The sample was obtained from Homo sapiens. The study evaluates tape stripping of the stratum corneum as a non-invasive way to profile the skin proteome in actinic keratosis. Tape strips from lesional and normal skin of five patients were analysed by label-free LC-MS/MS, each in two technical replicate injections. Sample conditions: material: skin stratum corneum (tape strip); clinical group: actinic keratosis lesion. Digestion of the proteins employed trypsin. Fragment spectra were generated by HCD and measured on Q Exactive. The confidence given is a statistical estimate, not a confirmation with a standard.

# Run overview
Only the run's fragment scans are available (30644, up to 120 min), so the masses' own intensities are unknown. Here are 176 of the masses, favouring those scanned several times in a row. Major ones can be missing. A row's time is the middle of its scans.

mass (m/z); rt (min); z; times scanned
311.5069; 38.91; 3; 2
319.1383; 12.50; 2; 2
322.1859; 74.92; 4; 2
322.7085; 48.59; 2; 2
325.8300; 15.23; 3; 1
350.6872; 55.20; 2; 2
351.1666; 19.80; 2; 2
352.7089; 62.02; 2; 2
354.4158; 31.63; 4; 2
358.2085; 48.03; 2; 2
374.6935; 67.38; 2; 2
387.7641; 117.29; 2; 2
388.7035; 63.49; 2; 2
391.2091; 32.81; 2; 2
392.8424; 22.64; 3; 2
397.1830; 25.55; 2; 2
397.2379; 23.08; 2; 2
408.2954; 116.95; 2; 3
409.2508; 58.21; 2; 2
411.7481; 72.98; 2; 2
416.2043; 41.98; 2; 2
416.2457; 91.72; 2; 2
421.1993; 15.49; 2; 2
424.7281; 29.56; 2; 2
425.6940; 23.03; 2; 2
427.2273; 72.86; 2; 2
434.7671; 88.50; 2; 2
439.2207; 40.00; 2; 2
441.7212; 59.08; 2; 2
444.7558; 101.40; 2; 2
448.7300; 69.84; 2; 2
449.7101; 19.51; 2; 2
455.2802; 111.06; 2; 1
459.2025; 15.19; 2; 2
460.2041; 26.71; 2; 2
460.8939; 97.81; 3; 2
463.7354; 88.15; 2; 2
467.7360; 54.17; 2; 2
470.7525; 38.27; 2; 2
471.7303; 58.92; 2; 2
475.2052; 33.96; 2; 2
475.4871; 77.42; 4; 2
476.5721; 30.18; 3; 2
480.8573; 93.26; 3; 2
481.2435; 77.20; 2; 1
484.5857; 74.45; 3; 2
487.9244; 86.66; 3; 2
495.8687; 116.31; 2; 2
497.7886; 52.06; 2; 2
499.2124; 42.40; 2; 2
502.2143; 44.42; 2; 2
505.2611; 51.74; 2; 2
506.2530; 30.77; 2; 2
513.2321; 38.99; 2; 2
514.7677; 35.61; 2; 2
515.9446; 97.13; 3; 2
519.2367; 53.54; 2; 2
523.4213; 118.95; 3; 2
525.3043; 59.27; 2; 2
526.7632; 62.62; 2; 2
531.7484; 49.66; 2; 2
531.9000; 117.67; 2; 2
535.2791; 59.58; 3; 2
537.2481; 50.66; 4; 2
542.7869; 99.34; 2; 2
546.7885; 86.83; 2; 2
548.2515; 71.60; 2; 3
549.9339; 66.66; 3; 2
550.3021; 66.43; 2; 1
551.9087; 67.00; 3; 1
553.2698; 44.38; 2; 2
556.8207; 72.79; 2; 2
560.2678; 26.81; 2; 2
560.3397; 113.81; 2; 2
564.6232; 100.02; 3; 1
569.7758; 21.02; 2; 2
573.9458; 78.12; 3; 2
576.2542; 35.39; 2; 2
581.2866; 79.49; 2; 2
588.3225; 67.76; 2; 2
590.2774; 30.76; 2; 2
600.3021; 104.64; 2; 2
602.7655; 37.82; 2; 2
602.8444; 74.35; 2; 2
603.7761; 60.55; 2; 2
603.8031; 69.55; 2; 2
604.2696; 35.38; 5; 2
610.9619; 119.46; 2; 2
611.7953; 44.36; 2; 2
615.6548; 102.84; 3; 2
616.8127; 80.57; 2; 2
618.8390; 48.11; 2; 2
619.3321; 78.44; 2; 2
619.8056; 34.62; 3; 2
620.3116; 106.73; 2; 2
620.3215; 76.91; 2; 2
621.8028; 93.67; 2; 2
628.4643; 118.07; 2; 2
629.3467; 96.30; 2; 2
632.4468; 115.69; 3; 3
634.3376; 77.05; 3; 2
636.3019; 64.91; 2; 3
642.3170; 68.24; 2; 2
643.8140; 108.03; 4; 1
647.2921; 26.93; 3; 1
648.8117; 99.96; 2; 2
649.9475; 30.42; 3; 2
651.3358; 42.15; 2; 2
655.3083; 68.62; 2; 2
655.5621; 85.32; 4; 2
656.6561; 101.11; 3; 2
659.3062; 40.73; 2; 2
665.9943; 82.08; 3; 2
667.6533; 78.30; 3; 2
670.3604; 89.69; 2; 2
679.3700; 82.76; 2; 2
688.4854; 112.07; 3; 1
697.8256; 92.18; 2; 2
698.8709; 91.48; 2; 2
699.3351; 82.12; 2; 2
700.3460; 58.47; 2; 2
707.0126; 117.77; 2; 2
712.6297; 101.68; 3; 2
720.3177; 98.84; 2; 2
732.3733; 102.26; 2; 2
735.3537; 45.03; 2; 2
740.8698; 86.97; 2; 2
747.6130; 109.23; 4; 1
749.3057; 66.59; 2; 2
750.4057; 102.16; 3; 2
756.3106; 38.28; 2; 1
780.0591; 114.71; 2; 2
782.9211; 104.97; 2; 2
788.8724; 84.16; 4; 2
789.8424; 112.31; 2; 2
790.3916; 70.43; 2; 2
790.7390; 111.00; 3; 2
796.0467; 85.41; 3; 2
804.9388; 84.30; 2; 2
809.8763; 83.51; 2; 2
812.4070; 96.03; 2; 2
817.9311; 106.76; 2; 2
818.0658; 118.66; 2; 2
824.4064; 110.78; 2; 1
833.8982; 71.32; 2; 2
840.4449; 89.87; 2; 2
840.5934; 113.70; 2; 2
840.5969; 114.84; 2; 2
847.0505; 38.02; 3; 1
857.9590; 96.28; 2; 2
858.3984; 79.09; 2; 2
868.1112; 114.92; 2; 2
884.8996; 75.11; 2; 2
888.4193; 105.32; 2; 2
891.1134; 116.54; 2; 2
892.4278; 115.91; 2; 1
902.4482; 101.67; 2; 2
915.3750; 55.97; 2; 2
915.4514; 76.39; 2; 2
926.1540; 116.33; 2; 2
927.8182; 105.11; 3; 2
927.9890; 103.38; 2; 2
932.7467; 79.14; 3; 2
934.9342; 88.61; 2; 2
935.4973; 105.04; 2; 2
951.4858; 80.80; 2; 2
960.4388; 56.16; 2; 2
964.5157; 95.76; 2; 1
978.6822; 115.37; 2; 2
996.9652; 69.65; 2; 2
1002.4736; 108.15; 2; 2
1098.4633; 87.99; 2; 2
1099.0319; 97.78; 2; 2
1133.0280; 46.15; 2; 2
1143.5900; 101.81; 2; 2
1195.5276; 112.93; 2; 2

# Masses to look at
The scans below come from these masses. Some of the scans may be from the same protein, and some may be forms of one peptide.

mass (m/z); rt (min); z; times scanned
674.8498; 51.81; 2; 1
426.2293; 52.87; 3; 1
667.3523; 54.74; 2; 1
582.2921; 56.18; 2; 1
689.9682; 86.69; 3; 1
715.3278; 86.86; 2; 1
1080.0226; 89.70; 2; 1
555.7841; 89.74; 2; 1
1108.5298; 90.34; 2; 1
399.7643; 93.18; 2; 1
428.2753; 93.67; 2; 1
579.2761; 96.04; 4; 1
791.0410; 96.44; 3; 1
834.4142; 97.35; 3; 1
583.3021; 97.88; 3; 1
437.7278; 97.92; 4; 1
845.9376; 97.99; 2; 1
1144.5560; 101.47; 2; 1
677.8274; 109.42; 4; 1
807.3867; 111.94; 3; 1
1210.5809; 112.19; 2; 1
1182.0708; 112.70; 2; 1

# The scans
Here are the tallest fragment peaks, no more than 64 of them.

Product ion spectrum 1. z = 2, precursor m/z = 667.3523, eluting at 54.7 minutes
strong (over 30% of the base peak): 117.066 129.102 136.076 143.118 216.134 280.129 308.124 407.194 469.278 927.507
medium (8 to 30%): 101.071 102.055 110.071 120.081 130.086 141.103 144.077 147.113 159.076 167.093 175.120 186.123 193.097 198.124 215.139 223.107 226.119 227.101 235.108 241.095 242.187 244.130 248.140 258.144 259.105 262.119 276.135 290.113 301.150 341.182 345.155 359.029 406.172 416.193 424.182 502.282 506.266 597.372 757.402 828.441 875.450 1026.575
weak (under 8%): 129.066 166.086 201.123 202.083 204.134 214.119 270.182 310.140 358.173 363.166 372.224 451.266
Labelled peaks: 147.113 = y1 +K, 372.224 = y3 +PQ, 469.278 = y4 +P, 597.372 = y5 +K, 757.402 = y6 +C(+57.02), 828.441 = y7 +A, 927.507 = y8 +V, 1026.575 = y9 +V, 308.124 = b2 +(+57.02)-SY, 407.194 = b3 +V, 506.266 = b4 +V, 129.102 = y1-H2O, 130.086 = y1-NH3, 258.144 = y2-NH3, 451.266 = y4-H2O, 290.113 = b2-H2O, 117.066 = a1, 280.129 = a2, 198.124 = internal-PQ-CO, 226.119 = internal-PQ, 270.182 = internal-VVA, 101.071 = imm. Q, 136.076 = imm. Y
Interpretation: (+57.02)-SYVVAC(+57.02)KPPQK (0.65)

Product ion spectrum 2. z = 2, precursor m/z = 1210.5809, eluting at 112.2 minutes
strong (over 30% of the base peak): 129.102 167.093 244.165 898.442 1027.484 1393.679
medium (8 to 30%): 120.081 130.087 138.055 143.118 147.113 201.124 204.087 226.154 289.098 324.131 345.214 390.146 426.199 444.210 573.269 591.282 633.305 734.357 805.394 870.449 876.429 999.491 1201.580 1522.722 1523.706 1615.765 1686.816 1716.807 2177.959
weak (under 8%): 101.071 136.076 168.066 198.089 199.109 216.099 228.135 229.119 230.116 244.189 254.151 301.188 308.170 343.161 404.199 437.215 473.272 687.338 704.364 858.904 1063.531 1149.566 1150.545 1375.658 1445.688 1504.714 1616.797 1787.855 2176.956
Labelled peaks: 147.113 = y1 +K, 244.165 = y2 +P, 345.214 = y3 +T, 473.272 = y4 +Q, 633.305 = y5 +C(+57.02), 734.357 = y6 +T, 805.394 = y7 +A, 876.429 = y8 +A, 1149.566 = y11 +SSV, 1393.679 = y13 +PF, 1522.722 = y14 +E, 1716.807 = y15 +H(+57.02), 858.904 = y15(2+), 229.119 = b2 +DL, 343.161 = b3 +N, 444.210 = b4 +T, 591.282 = b5 +F, 704.364 = b6 +L, 898.442 = b7 +H(+57.02), 1027.484 = b8 +E, 1445.688 = b12, 1615.765 = b14 +VA, 1686.816 = b15 +A, 1787.855 = b16 +T, 129.102 = y1-H2O, 130.087 = y1-NH3, 226.154 = y2-H2O, 1375.658 = y13-H2O, 1504.714 = y14-H2O, 426.199 = b4-H2O, 573.269 = b5-H2O, 687.338 = b6-NH3, 201.124 = a2, 870.449 = a7, 999.491 = a8, 1201.580 = p-H2O(2+), 198.089 = internal-NT-H2O, 199.109 = internal-TP, 216.099 = internal-NT, 228.135 = internal-LN, 230.116 = internal-QT, 289.098 = internal-C(+57.02)Q, 308.170 = internal-LH(+57.02), 324.131 = internal-H(+57.02)E, 390.146 = internal-TC(+57.02)Q, 437.215 = internal-LH(+57.02)E, 101.071 = imm. Q, 120.081 = imm. F
Interpretation: DLNTFLH(+57.02)EPFSSVAATC(+57.02)QTPK (0.90)

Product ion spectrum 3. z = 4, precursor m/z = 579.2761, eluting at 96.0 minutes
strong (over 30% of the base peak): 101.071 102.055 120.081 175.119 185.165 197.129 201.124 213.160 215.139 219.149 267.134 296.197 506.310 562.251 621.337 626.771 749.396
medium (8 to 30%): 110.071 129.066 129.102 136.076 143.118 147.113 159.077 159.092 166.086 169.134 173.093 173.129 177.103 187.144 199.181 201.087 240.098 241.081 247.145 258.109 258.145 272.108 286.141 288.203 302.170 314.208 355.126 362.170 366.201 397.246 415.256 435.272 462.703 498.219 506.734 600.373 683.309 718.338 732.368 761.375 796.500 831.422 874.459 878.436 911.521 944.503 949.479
Labelled peaks: 175.119 = y1 +R, 288.203 = y2 +L, 435.272 = y3 +F, 506.310 = y4 +A, 621.337 = y5 +D, 749.396 = y6 +Q, 878.436 = y7 +E, 949.479 = y8 +A, 173.093 = b2 +AT, 462.703 = b9(2+), 498.219 = b10(2+) +A, 562.251 = b11(2+) +Q, 626.771 = b12(2+) +E, 683.309 = b13(2+) +L, 302.170 = y5-H2O(2+), 732.368 = y6-NH3, 101.071 = imm. Q, 102.055 = imm. E, 110.071 = imm. H, 120.081 = imm. F
Interpretation: ATGHGEHFSAQELAEQDAFLR (0.99)

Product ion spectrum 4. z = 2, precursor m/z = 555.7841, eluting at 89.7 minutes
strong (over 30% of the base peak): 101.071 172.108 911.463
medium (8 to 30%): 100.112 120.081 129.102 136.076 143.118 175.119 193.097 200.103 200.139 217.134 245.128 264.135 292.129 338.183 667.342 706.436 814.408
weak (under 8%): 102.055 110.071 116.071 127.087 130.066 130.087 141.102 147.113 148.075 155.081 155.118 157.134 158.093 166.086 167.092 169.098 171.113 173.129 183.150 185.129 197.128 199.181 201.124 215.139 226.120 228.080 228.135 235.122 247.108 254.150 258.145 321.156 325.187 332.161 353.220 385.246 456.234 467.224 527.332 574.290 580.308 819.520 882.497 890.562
Labelled peaks: 175.119 = y1 +R, 338.183 = y2 +Y, 467.224 = y3 +E, 580.308 = y4 +L, 667.342 = y5 +S, 814.408 = y6 +F, 911.463 = y7 +P, 456.234 = y7(2+), 200.103 = b2 +(+57.02)-AA, 158.093 = y1-NH3, 321.156 = y2-NH3, 101.071 = a1, 172.108 = a2, 141.102 = internal-AP-CO, 169.098 = internal-AP, 173.129 = internal-SL-CO, 201.124 = internal-SL, 217.134 = internal-PF-CO, 245.128 = internal-PF, 332.161 = internal-PFS, 574.290 = internal-PFSLE, 102.055 = imm. E, 120.081 = imm. F, 136.076 = imm. Y
Interpretation: (+57.02)-AAPFSLEYR (0.70)

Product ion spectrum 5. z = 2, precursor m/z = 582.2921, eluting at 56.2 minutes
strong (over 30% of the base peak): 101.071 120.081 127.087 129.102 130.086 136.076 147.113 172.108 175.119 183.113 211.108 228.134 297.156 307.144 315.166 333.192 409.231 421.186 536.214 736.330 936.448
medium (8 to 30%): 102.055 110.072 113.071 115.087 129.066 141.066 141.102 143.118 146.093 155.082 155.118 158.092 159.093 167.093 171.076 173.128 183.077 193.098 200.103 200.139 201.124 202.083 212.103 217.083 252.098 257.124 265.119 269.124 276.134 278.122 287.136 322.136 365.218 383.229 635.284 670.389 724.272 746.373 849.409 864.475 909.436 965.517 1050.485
Labelled peaks: 147.113 = y1 +K, 307.144 = y2 +C(+57.02), 421.186 = y3 +N, 536.214 = y4 +D, 635.284 = y5 +V, 736.330 = y6 +T, 849.409 = y7 +I, 936.448 = y8 +S, 1050.485 = y9 +N, 228.134 = b2 +IN, 315.166 = b3 +S, 129.102 = y1-H2O, 130.086 = y1-NH3, 211.108 = b2-NH3, 297.156 = b3-H2O, 200.139 = a2
Interpretation: INSITVDNC(+57.02)K (0.99)

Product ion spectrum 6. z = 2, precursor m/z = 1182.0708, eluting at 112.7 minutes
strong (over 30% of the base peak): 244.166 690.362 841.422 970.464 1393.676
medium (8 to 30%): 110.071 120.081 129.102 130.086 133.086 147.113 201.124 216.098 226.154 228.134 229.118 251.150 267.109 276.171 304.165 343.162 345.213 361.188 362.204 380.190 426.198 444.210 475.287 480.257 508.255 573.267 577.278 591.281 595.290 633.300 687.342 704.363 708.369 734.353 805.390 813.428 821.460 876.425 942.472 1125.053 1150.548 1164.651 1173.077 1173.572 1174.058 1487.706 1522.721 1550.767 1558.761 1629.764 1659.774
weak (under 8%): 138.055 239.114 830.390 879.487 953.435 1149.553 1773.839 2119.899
Compared with scan 2, the neutral mass is about 57.02 Da lighter. The peaks in common include that scan's y3, y5, y6, y7, y8, y11, y13 and y14. Shifted by that mass, divided by the ion's charge: scan 2's b7 to 841.422, b8 to 970.464, b14 to 1558.761, y15 to 1659.774, y15(2+) to 830.390.
Labelled peaks: 147.113 = y1 +K, 244.166 = y2 +P, 345.213 = y3 +T, 633.300 = y5 +C(+57.02)Q, 734.353 = y6 +T, 805.390 = y7 +A, 876.425 = y8 +A, 1149.553 = y11 +SSV, 1393.676 = y13 +PF, 1522.721 = y14 +E, 1659.774 = y15 +H, 830.390 = y15(2+), 229.118 = b2 +DL, 343.162 = b3 +N, 444.210 = b4 +T, 591.281 = b5 +F, 704.363 = b6 +L, 841.422 = b7 +H, 970.464 = b8 +E, 1487.706 = b13, 1558.761 = b14 +A, 129.102 = y1-H2O, 130.086 = y1-NH3, 226.154 = y2-H2O, 426.198 = b4-H2O, 573.267 = b5-H2O, 687.342 = b6-NH3, 953.435 = b8-NH3, 201.124 = a2, 813.428 = a7, 942.472 = a8, 1173.077 = p-H2O(2+), 1173.572 = p-NH3(2+), 216.098 = internal-NT, 228.134 = internal-LN, 239.114 = internal-HE-CO, 251.150 = internal-LH, 267.109 = internal-HE, 380.190 = internal-LHE, 110.071 = imm. H, 120.081 = imm. F, 1150.548 = y11 M+1
Interpretation: DLNTFLHEPFSSVAATC(+57.02)QTPK (0.99)

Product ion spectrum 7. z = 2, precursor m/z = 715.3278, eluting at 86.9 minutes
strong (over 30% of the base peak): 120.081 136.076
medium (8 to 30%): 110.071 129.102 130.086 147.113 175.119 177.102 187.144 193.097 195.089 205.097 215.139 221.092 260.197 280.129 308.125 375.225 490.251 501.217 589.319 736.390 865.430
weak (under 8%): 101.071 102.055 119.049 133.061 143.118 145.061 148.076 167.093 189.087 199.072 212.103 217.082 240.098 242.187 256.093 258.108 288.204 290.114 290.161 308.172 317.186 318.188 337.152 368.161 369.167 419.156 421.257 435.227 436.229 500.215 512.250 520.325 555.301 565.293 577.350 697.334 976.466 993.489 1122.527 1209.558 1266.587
Labelled peaks: 147.113 = y1 +K, 260.197 = y2 +L, 375.225 = y3 +D, 490.251 = y4 +D, 589.319 = y5 +V, 736.390 = y6 +F, 865.430 = y7 +E, 993.489 = y8 +Q, 1122.527 = y9 +E, 1209.558 = y10 +S, 1266.587 = y11 +G, 221.092 = b2 +YG, 308.125 = b3 +S, 129.102 = y1-H2O, 130.086 = y1-NH3, 242.187 = y2-H2O, 976.466 = y8-NH3, 290.114 = b3-H2O, 419.156 = b4-H2O, 193.097 = a2, 280.129 = a3, 145.061 = internal-GS, 189.087 = internal-SE-CO, 199.072 = internal-SE-H2O, 217.082 = internal-SE, 240.098 = internal-EQ-H2O, 258.108 = internal-EQ, 101.071 = imm. Q, 102.055 = imm. E, 120.081 = imm. F, 136.076 = imm. Y
Interpretation: YGSEQEFVDDLK (0.99)

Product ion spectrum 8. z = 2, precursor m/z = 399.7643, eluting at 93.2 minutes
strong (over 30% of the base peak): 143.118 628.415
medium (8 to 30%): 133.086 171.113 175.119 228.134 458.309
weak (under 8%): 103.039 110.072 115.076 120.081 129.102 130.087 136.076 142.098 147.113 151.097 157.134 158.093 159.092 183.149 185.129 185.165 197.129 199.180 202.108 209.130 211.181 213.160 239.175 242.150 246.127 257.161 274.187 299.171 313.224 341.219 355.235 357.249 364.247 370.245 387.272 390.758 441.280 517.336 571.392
Labelled peaks: 175.119 = y1 +R, 274.187 = y2 +V, 387.272 = y3 +I, 458.309 = y4 +A, 571.392 = y5 +L, 628.415 = y6 +G, 171.113 = b2 +GI, 228.134 = b3 +G, 341.219 = b4 +L, 158.093 = y1-NH3, 257.161 = y2-NH3, 370.245 = y3-NH3, 441.280 = y4-NH3, 143.118 = a2, 313.224 = a4, 390.758 = p-H2O(2+), 157.134 = internal-LA-CO, 185.129 = internal-LA, 185.165 = internal-IV-CO, 213.160 = internal-IV, 242.150 = internal-GLA, 355.235 = internal-IGLA
Interpretation: GIGLAIVR (0.99)

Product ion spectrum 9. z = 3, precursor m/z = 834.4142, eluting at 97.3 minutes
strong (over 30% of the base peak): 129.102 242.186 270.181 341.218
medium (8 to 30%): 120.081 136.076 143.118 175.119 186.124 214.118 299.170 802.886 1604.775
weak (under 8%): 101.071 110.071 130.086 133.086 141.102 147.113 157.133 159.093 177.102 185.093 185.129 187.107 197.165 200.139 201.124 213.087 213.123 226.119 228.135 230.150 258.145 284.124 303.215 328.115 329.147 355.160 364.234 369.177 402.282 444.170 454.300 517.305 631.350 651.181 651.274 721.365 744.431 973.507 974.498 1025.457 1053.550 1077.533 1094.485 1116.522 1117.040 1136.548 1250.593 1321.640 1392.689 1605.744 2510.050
Labelled peaks: 175.119 = y1 +R, 303.215 = y2 +K, 402.282 = y3 +V, 517.305 = y4 +D, 631.350 = y5 +N, 744.431 = y6 +I, 973.507 = y8 +ND, 1136.548 = y9 +Y, 1250.593 = y10 +N, 1321.640 = y11 +A, 1392.689 = y12 +A, 1604.775 = y14 +PD, 802.886 = y14(2+), 1116.522 = y20(2+), 270.181 = b2 +(+57.02)-VI, 341.218 = b3 +A, 454.300 = b4 +I, 129.102 = a1, 242.186 = a2, 157.133 = internal-IA-CO, 185.093 = internal-DP-CO, 185.129 = internal-IA, 186.124 = internal-NV-CO, 200.139 = internal-IN-CO, 213.087 = internal-DP, 214.118 = internal-NV, 228.135 = internal-IN, 284.124 = internal-PDA, 299.170 = internal-AIN, 328.115 = internal-DDP, 329.147 = internal-NVD, 355.160 = internal-PDAA, 444.170 = internal-NVDD, 136.076 = imm. Y
Interpretation: (+57.02)-VIAINVDDPDAANYNDINDVKR (0.75)

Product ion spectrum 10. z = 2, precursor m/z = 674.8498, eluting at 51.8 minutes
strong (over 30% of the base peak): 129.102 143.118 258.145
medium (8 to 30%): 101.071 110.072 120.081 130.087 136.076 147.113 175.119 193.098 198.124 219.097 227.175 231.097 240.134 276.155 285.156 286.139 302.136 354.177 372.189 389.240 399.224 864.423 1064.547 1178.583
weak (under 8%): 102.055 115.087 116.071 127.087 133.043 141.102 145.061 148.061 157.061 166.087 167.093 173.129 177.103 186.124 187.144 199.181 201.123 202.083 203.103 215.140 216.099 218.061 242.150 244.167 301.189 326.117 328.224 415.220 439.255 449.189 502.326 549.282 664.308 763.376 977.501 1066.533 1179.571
Labelled peaks: 147.113 = y1 +K, 549.282 = y4 +NC(+57.02)K, 664.308 = y5 +D, 763.376 = y6 +V, 864.423 = y7 +T, 977.501 = y8 +I, 1064.547 = y9 +S, 1178.583 = y10 +N, 285.156 = b2 +(+57.02)-IN, 372.189 = b3 +S, 129.102 = y1-H2O, 130.087 = y1-NH3, 354.177 = b3-H2O, 143.118 = a1, 133.043 = imm. C(cam)
Interpretation: (+57.02)-INSITVDNC(+57.02)KK (0.85)

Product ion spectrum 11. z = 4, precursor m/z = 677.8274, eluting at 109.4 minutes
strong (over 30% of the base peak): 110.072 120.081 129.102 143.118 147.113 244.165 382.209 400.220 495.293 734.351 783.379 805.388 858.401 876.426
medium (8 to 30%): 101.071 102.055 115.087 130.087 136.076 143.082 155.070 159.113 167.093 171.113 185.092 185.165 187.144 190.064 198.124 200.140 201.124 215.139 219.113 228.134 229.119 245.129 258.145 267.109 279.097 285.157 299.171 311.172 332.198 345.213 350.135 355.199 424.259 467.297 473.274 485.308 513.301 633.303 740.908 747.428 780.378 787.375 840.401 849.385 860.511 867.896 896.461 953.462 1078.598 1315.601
Labelled peaks: 147.113 = y1 +K, 244.165 = y2 +P, 345.213 = y3 +T, 473.274 = y4 +Q, 633.303 = y5 +C(+57.02), 734.351 = y6 +T, 805.388 = y7 +A, 876.426 = y8 +A, 1315.601 = b10, 780.378 = b12(2+) +PF, 129.102 = y1-H2O, 130.087 = y1-NH3, 228.134 = y4-H2O(2+), 787.375 = y7-H2O, 190.064 = a1, 258.145 = internal-SVA, 101.071 = imm. Q, 102.055 = imm. E, 110.072 = imm. H, 120.081 = imm. F
Interpretation: (+57.02)-C(+57.02)KDLNTFLHEPFSSVAATC(+57.02)QTPK (0.20) or C(+57.02)KDLNTFLH(+57.02)EPFSSVAATC(+57.02)QTPK (0.10)
The doubt is over which residue is modified.

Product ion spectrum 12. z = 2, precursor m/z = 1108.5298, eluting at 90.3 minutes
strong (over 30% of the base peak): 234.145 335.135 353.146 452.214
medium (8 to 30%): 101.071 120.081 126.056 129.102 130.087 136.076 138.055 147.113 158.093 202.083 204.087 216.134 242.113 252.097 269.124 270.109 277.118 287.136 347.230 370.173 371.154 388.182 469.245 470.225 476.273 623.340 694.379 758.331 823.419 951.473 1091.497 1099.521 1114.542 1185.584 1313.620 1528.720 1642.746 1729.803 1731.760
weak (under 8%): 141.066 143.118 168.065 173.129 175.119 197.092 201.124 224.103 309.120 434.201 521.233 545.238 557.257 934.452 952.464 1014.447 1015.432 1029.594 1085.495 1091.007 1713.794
Labelled peaks: 147.113 = y1 +K, 234.145 = y2 +S, 347.230 = y3 +I, 476.273 = y4 +E, 623.340 = y5 +F, 694.379 = y6 +A, 823.419 = y7 +E, 951.473 = y8 +Q, 1114.542 = y9 +Y, 1185.584 = y10 +A, 1528.720 = y13 +SQQ, 1729.803 = y15 +SN, 287.136 = b2 +(+57.02)-QT, 388.182 = b3 +T, 129.102 = y1-H2O, 130.087 = y1-NH3, 216.134 = y2-H2O, 934.452 = y8-NH3, 269.124 = b2-H2O, 270.109 = b2-NH3, 370.173 = b3-H2O, 371.154 = b3-NH3, 469.245 = b4-H2O, 470.225 = b4-NH3, 557.257 = b5-NH3, 758.331 = b7-NH3, 1014.447 = b9-NH3, 1085.495 = b10-NH3, 158.093 = a1, 1099.521 = p-H2O(2+), 173.129 = internal-TV-CO, 201.124 = internal-TV, 202.083 = internal-SN, 277.118 = internal-FE, 101.071 = imm. Q, 120.081 = imm. F, 136.076 = imm. Y
Interpretation: (+57.02)-QTTVSNSQQAYQEAFEISK (0.45)

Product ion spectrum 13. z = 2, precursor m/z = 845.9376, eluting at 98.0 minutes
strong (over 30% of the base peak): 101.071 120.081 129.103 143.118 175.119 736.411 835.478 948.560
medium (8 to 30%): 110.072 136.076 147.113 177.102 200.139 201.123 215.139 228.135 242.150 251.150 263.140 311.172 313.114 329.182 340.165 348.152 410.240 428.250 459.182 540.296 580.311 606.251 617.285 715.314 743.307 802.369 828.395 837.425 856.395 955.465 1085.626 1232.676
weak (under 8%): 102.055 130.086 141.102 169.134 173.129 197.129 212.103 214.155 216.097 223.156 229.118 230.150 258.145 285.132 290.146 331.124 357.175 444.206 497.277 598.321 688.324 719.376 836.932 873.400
Labelled peaks: 175.119 = y1 +R, 290.146 = y2 +D, 540.296 = y4 +HL, 736.411 = y6 +PV, 835.478 = y7 +V, 948.560 = y8 +L, 1085.626 = y9 +H, 1232.676 = y10 +F, 331.124 = b3 +DSQ, 459.182 = b4 +Q, 606.251 = b5 +F, 743.307 = b6 +H, 856.395 = b7 +L, 955.465 = b8 +V, 719.376 = y6-NH3, 313.114 = b3-H2O, 715.314 = a6, 828.395 = a7, 836.932 = p-H2O(2+), 837.425 = p-NH3(2+), 169.134 = internal-VP-CO, 197.129 = internal-VP, 201.123 = internal-LD-CO, 216.097 = internal-SQ, 223.156 = internal-HL-CO, 229.118 = internal-LD, 251.150 = internal-HL, 285.132 = internal-FH, 101.071 = imm. Q, 110.072 = imm. H, 120.081 = imm. F
Interpretation: DSQQFHLVPVHLDR (0.99)

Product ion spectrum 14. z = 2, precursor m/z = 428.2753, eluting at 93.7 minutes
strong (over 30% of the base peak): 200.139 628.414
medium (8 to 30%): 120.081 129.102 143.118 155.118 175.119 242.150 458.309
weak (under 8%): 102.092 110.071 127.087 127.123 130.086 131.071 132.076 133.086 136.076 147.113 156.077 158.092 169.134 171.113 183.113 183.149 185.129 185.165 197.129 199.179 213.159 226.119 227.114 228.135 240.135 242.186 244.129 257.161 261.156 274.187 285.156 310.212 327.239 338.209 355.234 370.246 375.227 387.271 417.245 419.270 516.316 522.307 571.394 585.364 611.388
Compared with scan 8, this peptide measures about 57.02 Da heavier. The peaks in common include scan 8's y1, y2, y3, y4, y5 and y6. Moved by the same mass: that scan's b2 to 228.135, b3 to 285.156.
Labelled peaks: 175.119 = y1 +R, 274.187 = y2 +V, 387.271 = y3 +I, 458.309 = y4 +A, 571.394 = y5 +L, 628.414 = y6 +G, 228.135 = b2 +(+57.02)-GI, 285.156 = b3 +G, 158.092 = y1-NH3, 370.246 = y3-NH3, 611.388 = y6-NH3, 200.139 = a2, 257.161 = a3, 419.270 = p-H2O(2+), 143.118 = internal-IG-CO, 171.113 = internal-IG, 185.129 = internal-LA, 185.165 = internal-IV-CO, 213.159 = internal-IV, 242.150 = internal-GLA, 355.234 = internal-IGLA
Interpretation: (+57.02)-GIGLAIVR (0.70)

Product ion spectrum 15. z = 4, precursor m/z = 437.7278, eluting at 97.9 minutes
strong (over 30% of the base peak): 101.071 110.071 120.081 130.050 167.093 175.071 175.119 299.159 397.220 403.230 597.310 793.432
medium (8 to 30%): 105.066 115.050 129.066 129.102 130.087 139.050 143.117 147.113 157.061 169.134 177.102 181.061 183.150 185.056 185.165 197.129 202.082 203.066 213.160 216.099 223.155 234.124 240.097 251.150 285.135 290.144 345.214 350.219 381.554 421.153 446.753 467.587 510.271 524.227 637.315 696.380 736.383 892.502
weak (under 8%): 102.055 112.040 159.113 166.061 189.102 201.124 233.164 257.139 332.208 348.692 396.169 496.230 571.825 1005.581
Relative to scan 13, the neutral mass is about 57.02 Da heavier. Recurring here: that scan's y1 and y2. Shifted by that mass: scan 13's y4 to 597.310, y6 to 793.432, y7 to 892.502, y8 to 1005.581.
Labelled peaks: 175.119 = y1 +R, 290.144 = y2 +D, 403.230 = y3 +L, 597.310 = y4 +H(+57.02), 299.159 = y4(2+), 696.380 = y5 +V, 348.692 = y5(2+), 793.432 = y6 +P, 397.220 = y6(2+), 892.502 = y7 +V, 446.753 = y7(2+), 1005.581 = y8 +L, 571.825 = y9(2+) +H, 381.554 = y9(3+), 203.066 = b2 +DS, 185.056 = b2-H2O, 175.071 = a2, 169.134 = internal-VP-CO, 185.165 = internal-LV-CO, 197.129 = internal-VP, 213.160 = internal-LV, 216.099 = internal-SQ, 223.155 = internal-HL-CO, 251.150 = internal-HL, 257.139 = internal-FH-CO, 285.135 = internal-FH, 350.219 = internal-HLV, 101.071 = imm. Q, 110.071 = imm. H, 120.081 = imm. F
Interpretation: DSQQFHLVPVH(+57.02)LDR (0.90)

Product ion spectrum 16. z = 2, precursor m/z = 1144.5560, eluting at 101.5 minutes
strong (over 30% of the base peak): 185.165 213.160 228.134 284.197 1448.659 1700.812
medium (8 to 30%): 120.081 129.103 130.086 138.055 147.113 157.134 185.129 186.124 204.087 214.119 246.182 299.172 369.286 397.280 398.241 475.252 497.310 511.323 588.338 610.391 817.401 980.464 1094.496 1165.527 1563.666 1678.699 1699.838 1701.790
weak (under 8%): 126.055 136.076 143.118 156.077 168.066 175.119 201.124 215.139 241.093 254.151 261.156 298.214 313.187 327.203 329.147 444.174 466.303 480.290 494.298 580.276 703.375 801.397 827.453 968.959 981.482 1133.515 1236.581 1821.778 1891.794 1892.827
Labelled peaks: 147.113 = y1 +K, 246.182 = y2 +V, 475.252 = y4 +ND, 588.338 = y5 +I, 703.375 = y6 +D, 817.401 = y7 +N, 980.464 = y8 +Y, 1094.496 = y9 +N, 1165.527 = y10 +A, 1236.581 = y11 +A, 1448.659 = y13 +PD, 1563.666 = y14 +D, 1678.699 = y15 +D, 1891.794 = y17 +NV, 213.160 = b2 +VI, 284.197 = b3 +A, 397.280 = b4 +I, 511.323 = b5 +N, 610.391 = b6 +V, 129.103 = y1-H2O, 130.086 = y1-NH3, 494.298 = b5-NH3, 185.165 = a2, 369.286 = a4, 157.134 = internal-IA-CO, 185.129 = internal-IA, 186.124 = internal-NV-CO, 214.119 = internal-NV, 228.134 = internal-IN, 298.214 = internal-IAI, 299.172 = internal-AIN, 327.203 = internal-INV, 329.147 = internal-NVD, 398.241 = internal-AINV, 444.174 = internal-NVDD, 136.076 = imm. Y
Interpretation: VIAINVDDPDAANYNDINDVK (0.99)

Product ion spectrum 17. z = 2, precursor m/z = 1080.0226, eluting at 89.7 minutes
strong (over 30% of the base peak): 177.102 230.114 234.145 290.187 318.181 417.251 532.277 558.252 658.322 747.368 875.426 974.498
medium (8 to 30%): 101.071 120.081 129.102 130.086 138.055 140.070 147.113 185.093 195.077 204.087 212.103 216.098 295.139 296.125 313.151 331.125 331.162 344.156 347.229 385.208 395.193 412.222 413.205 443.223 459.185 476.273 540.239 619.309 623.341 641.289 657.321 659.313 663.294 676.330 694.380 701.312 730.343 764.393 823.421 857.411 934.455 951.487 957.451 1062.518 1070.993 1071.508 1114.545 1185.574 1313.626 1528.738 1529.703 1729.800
Labelled peaks: 147.113 = y1 +K, 234.145 = y2 +S, 347.229 = y3 +I, 476.273 = y4 +E, 623.341 = y5 +F, 694.380 = y6 +A, 823.421 = y7 +E, 951.487 = y8 +Q, 1114.545 = y9 +Y, 1185.574 = y10 +A, 1313.626 = y11 +Q, 657.321 = y11(2+), 1528.738 = y13 +SQ, 1729.800 = y15 +SN, 230.114 = b2 +QT, 331.162 = b3 +T, 129.102 = y1-H2O, 130.086 = y1-NH3, 934.455 = y8-NH3, 212.103 = b2-H2O, 313.151 = b3-H2O, 412.222 = b4-H2O, 413.205 = b4-NH3, 701.312 = b7-NH3, 101.071 = a1, 1071.508 = p-NH3(2+), 344.156 = internal-SQQ, 120.081 = imm. F
Interpretation: QTTVSNSQQAYQEAFEISK (0.99)

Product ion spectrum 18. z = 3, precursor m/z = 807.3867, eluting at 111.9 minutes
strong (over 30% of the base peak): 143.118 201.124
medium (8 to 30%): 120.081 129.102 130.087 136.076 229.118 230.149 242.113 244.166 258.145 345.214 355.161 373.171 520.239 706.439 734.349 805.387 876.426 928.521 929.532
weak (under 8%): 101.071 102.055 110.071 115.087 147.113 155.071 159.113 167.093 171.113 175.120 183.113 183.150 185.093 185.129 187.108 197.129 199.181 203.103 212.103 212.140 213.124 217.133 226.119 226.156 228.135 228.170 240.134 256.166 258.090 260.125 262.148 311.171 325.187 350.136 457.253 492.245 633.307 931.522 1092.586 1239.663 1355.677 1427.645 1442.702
Labelled peaks: 147.113 = y1 +K, 244.166 = y2 +P, 345.214 = y3 +T, 633.307 = y5 +C(+57.02)Q, 734.349 = y6 +T, 805.387 = y7 +A, 876.426 = y8 +A, 229.118 = b2 +DL, 129.102 = y1-H2O, 130.087 = y1-NH3, 226.156 = y2-H2O, 228.135 = y4-H2O(2+), 201.124 = a2, 240.134 = internal-SVA-H2O, 258.145 = internal-SVA, 101.071 = imm. Q, 102.055 = imm. E, 110.071 = imm. H, 120.081 = imm. F
Interpretation: DLNTFLH(+57.02)EPFSSVAATC(+57.02)QTPK (0.25) or (+57.02)-DLNTFLHEPFSSVAATC(+57.02)QTPK (0.05)
The doubt is over which residue is modified.

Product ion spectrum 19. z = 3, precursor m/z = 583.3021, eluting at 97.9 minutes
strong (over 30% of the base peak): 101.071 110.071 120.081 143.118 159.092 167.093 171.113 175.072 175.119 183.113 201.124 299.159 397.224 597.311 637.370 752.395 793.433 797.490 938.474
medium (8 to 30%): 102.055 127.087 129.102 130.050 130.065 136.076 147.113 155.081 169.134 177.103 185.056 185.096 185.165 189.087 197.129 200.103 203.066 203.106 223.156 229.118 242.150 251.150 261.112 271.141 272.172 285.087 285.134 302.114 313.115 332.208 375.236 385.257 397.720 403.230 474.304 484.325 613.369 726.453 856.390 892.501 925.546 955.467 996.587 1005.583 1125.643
The same neutral mass as scan 15, in a different charge state and at about the same time. The peaks in common include scan 15's y1, y3, y4, y4(2+), y6, y6(2+), y7 and y8.
Labelled peaks: 175.119 = y1 +R, 403.230 = y3 +LD, 597.311 = y4 +H(+57.02), 299.159 = y4(2+), 793.433 = y6 +PV, 397.224 = y6(2+), 892.501 = y7 +V, 1005.583 = y8 +L, 203.066 = b2 +DS, 856.390 = b7, 955.467 = b8 +V, 185.056 = b2-H2O, 313.115 = b3-H2O, 175.072 = a2, 101.071 = imm. Q, 110.071 = imm. H, 120.081 = imm. F
Interpretation: DSQQFHLVPVH(+57.02)LDR (0.90)

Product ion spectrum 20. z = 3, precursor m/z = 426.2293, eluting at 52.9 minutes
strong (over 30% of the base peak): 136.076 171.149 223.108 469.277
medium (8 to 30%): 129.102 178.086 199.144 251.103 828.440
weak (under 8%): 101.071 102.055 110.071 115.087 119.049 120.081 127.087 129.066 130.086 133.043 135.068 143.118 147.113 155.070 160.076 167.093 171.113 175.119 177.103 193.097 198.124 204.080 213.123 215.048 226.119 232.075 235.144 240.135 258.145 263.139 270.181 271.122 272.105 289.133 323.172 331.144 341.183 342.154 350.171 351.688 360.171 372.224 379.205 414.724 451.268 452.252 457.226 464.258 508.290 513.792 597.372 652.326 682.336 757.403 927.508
Labelled peaks: 147.113 = y1 +K, 372.224 = y3 +PQ, 469.277 = y4 +P, 235.144 = y4(2+), 597.372 = y5 +K, 757.403 = y6 +C(+57.02), 379.205 = y6(2+), 828.440 = y7 +A, 414.724 = y7(2+), 927.508 = y8 +V, 464.258 = y8(2+), 513.792 = y9(2+) +V, 251.103 = b2 +SY, 350.171 = b3 +V, 129.102 = y1-H2O, 130.086 = y1-NH3, 258.145 = y2-NH3, 451.268 = y4-H2O, 452.252 = y4-NH3, 223.108 = a2, 143.118 = internal-VA-CO, 171.113 = internal-VA, 171.149 = internal-VV-CO, 198.124 = internal-PQ-CO, 199.144 = internal-VV, 204.080 = internal-AC(+57.02)-CO, 226.119 = internal-PQ, 232.075 = internal-AC(+57.02), 263.139 = internal-YV, 270.181 = internal-VVA, 289.133 = internal-C(+57.02)K, 323.172 = internal-PPQ, 331.144 = internal-VAC(+57.02), 360.171 = internal-AC(+57.02)K, 457.226 = internal-AC(+57.02)KP, 101.071 = imm. Q, 133.043 = imm. C(cam), 136.076 = imm. Y
Interpretation: SYVVAC(+57.02)KPPQK (0.99)

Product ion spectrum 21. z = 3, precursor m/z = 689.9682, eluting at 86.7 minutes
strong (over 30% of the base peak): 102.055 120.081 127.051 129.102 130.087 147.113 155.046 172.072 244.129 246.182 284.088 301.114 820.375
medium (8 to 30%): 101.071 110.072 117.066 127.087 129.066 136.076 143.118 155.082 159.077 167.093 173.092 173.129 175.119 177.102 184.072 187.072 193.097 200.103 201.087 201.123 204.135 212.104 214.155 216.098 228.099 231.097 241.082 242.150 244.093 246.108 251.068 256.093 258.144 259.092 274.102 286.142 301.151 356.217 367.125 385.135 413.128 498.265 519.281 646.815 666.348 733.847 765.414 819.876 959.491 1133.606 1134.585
Labelled peaks: 147.113 = y1 +K, 246.182 = y2 +V, 519.281 = y5 +SGE, 666.348 = y6 +F, 765.414 = y7 +V, 959.491 = y8 +H(+57.02), 646.815 = y11(2+) +GFE, 733.847 = y13(2+) +SS, 819.876 = y15(2+) +GD, 172.072 = b2 +GN, 301.114 = b3 +E, 129.102 = y1-H2O, 130.087 = y1-NH3, 155.046 = b2-NH3, 284.088 = b3-NH3, 413.128 = b4-NH3, 256.093 = internal-SGE-H2O, 274.102 = internal-SGE, 286.142 = internal-GEV, 102.055 = imm. E, 110.072 = imm. H, 120.081 = imm. F, 820.375 = y15(2+) M+1
Interpretation: GNEEGDSSGFEH(+57.02)VFSGEVK (0.90)

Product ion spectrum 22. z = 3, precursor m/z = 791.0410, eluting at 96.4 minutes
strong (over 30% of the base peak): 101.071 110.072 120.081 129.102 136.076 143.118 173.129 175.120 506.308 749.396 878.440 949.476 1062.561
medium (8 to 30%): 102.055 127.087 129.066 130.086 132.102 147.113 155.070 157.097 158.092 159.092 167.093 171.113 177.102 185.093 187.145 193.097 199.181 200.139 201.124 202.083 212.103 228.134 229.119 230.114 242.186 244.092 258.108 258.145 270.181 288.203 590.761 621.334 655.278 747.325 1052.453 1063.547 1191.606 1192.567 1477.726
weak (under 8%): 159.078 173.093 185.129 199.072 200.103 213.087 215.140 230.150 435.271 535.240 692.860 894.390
Labelled peaks: 175.120 = y1 +R, 288.203 = y2 +L, 435.271 = y3 +F, 506.308 = y4 +A, 621.334 = y5 +D, 749.396 = y6 +Q, 878.440 = y7 +E, 949.476 = y8 +A, 1062.561 = y9 +L, 1191.606 = y10 +E, 1477.726 = y13 +SAQ, 129.066 = b1 +(+57.02)-A, 230.114 = b2 +T, 747.325 = b7, 894.390 = b8 +F, 1052.453 = b10 +SA, 590.761 = b11(2+) +Q, 655.278 = b12(2+) +E, 158.092 = y1-NH3, 212.103 = b2-H2O, 101.071 = a1, 159.078 = internal-TG, 185.129 = internal-LA, 200.103 = internal-AQ, 244.092 = internal-QD, 258.108 = internal-QE, 102.055 = imm. E, 110.072 = imm. H, 120.081 = imm. F
Interpretation: (+57.02)-ATGHGEHFSAQELAEQDAFLR (0.50) or ATGHGEH(+57.02)FSAQELAEQDAFLR (0.10) or ATGH(+57.02)GEHFSAQELAEQDAFLR (0.10)
The doubt is over which residue is modified.

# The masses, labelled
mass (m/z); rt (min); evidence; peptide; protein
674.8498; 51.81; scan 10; (+57.02)-INSITVDNC(+57.02)KK; CAP1
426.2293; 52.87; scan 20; SYVVAC(+57.02)KPPQK; RNASE7
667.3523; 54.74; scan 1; (+57.02)-SYVVAC(+57.02)KPPQK (uncertain); RNASE7, if the peptide is right
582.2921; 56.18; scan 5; INSITVDNC(+57.02)K; CAP1
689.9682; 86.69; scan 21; GNEEGDSSGFEH(+57.02)VFSGEVK; ENDOU
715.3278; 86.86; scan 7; YGSEQEFVDDLK; ENDOU
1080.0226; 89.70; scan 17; QTTVSNSQQAYQEAFEISK; YWHAB
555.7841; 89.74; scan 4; (+57.02)-AAPFSLEYR (uncertain); PPA1, if the peptide is right
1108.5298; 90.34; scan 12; (+57.02)-QTTVSNSQQAYQEAFEISK (only a guess); YWHAB, if the peptide is right
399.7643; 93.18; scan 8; GIGLAIVR; CBR1
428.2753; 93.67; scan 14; (+57.02)-GIGLAIVR (uncertain); CBR1, if the peptide is right
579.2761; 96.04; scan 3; ATGHGEHFSAQELAEQDAFLR; ENDOU
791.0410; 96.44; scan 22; (+57.02)-ATGHGEHFSAQELAEQDAFLR (only a guess); ENDOU, if the peptide is right
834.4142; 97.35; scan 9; (+57.02)-VIAINVDDPDAANYNDINDVKR (uncertain); PPA1, if the peptide is right
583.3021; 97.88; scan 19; DSQQFHLVPVH(+57.02)LDR; RNASE7
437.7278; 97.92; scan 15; DSQQFHLVPVH(+57.02)LDR; RNASE7
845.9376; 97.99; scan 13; DSQQFHLVPVHLDR; RNASE7
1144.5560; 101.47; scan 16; VIAINVDDPDAANYNDINDVK; PPA1
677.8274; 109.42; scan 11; (+57.02)-C(+57.02)KDLNTFLHEPFSSVAATC(+57.02)QTPK (only a guess); RNASE7, if the peptide is right
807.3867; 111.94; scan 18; DLNTFLH(+57.02)EPFSSVAATC(+57.02)QTPK (only a guess); RNASE7, if the peptide is right
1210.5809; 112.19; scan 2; DLNTFLH(+57.02)EPFSSVAATC(+57.02)QTPK; RNASE7
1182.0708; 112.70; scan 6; DLNTFLHEPFSSVAATC(+57.02)QTPK; RNASE7

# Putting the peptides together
- Scans 2, 6, 13, 15, 19 and 20: 3 peptides of Ribonuclease 7 (RNASE7, Q9H1E1). These scans cover residues 67-87, 129-139 and 141-154 of its 156 residues. Scans 1, 11 and 18 may belong here too.
- Scans 3, 7 and 21: 3 peptides of Uridylate-specific endoribonuclease (ENDOU, P21128). These scans cover residues 212-232, 253-264 and 274-292 of its 410 residues. Scan 22 may belong here too.
- Scans 5 and 10: 2 peptides of Adenylyl cyclase-associated protein 1 (CAP1, Q01518). These scans cover residues 367-377 of its 475 residues.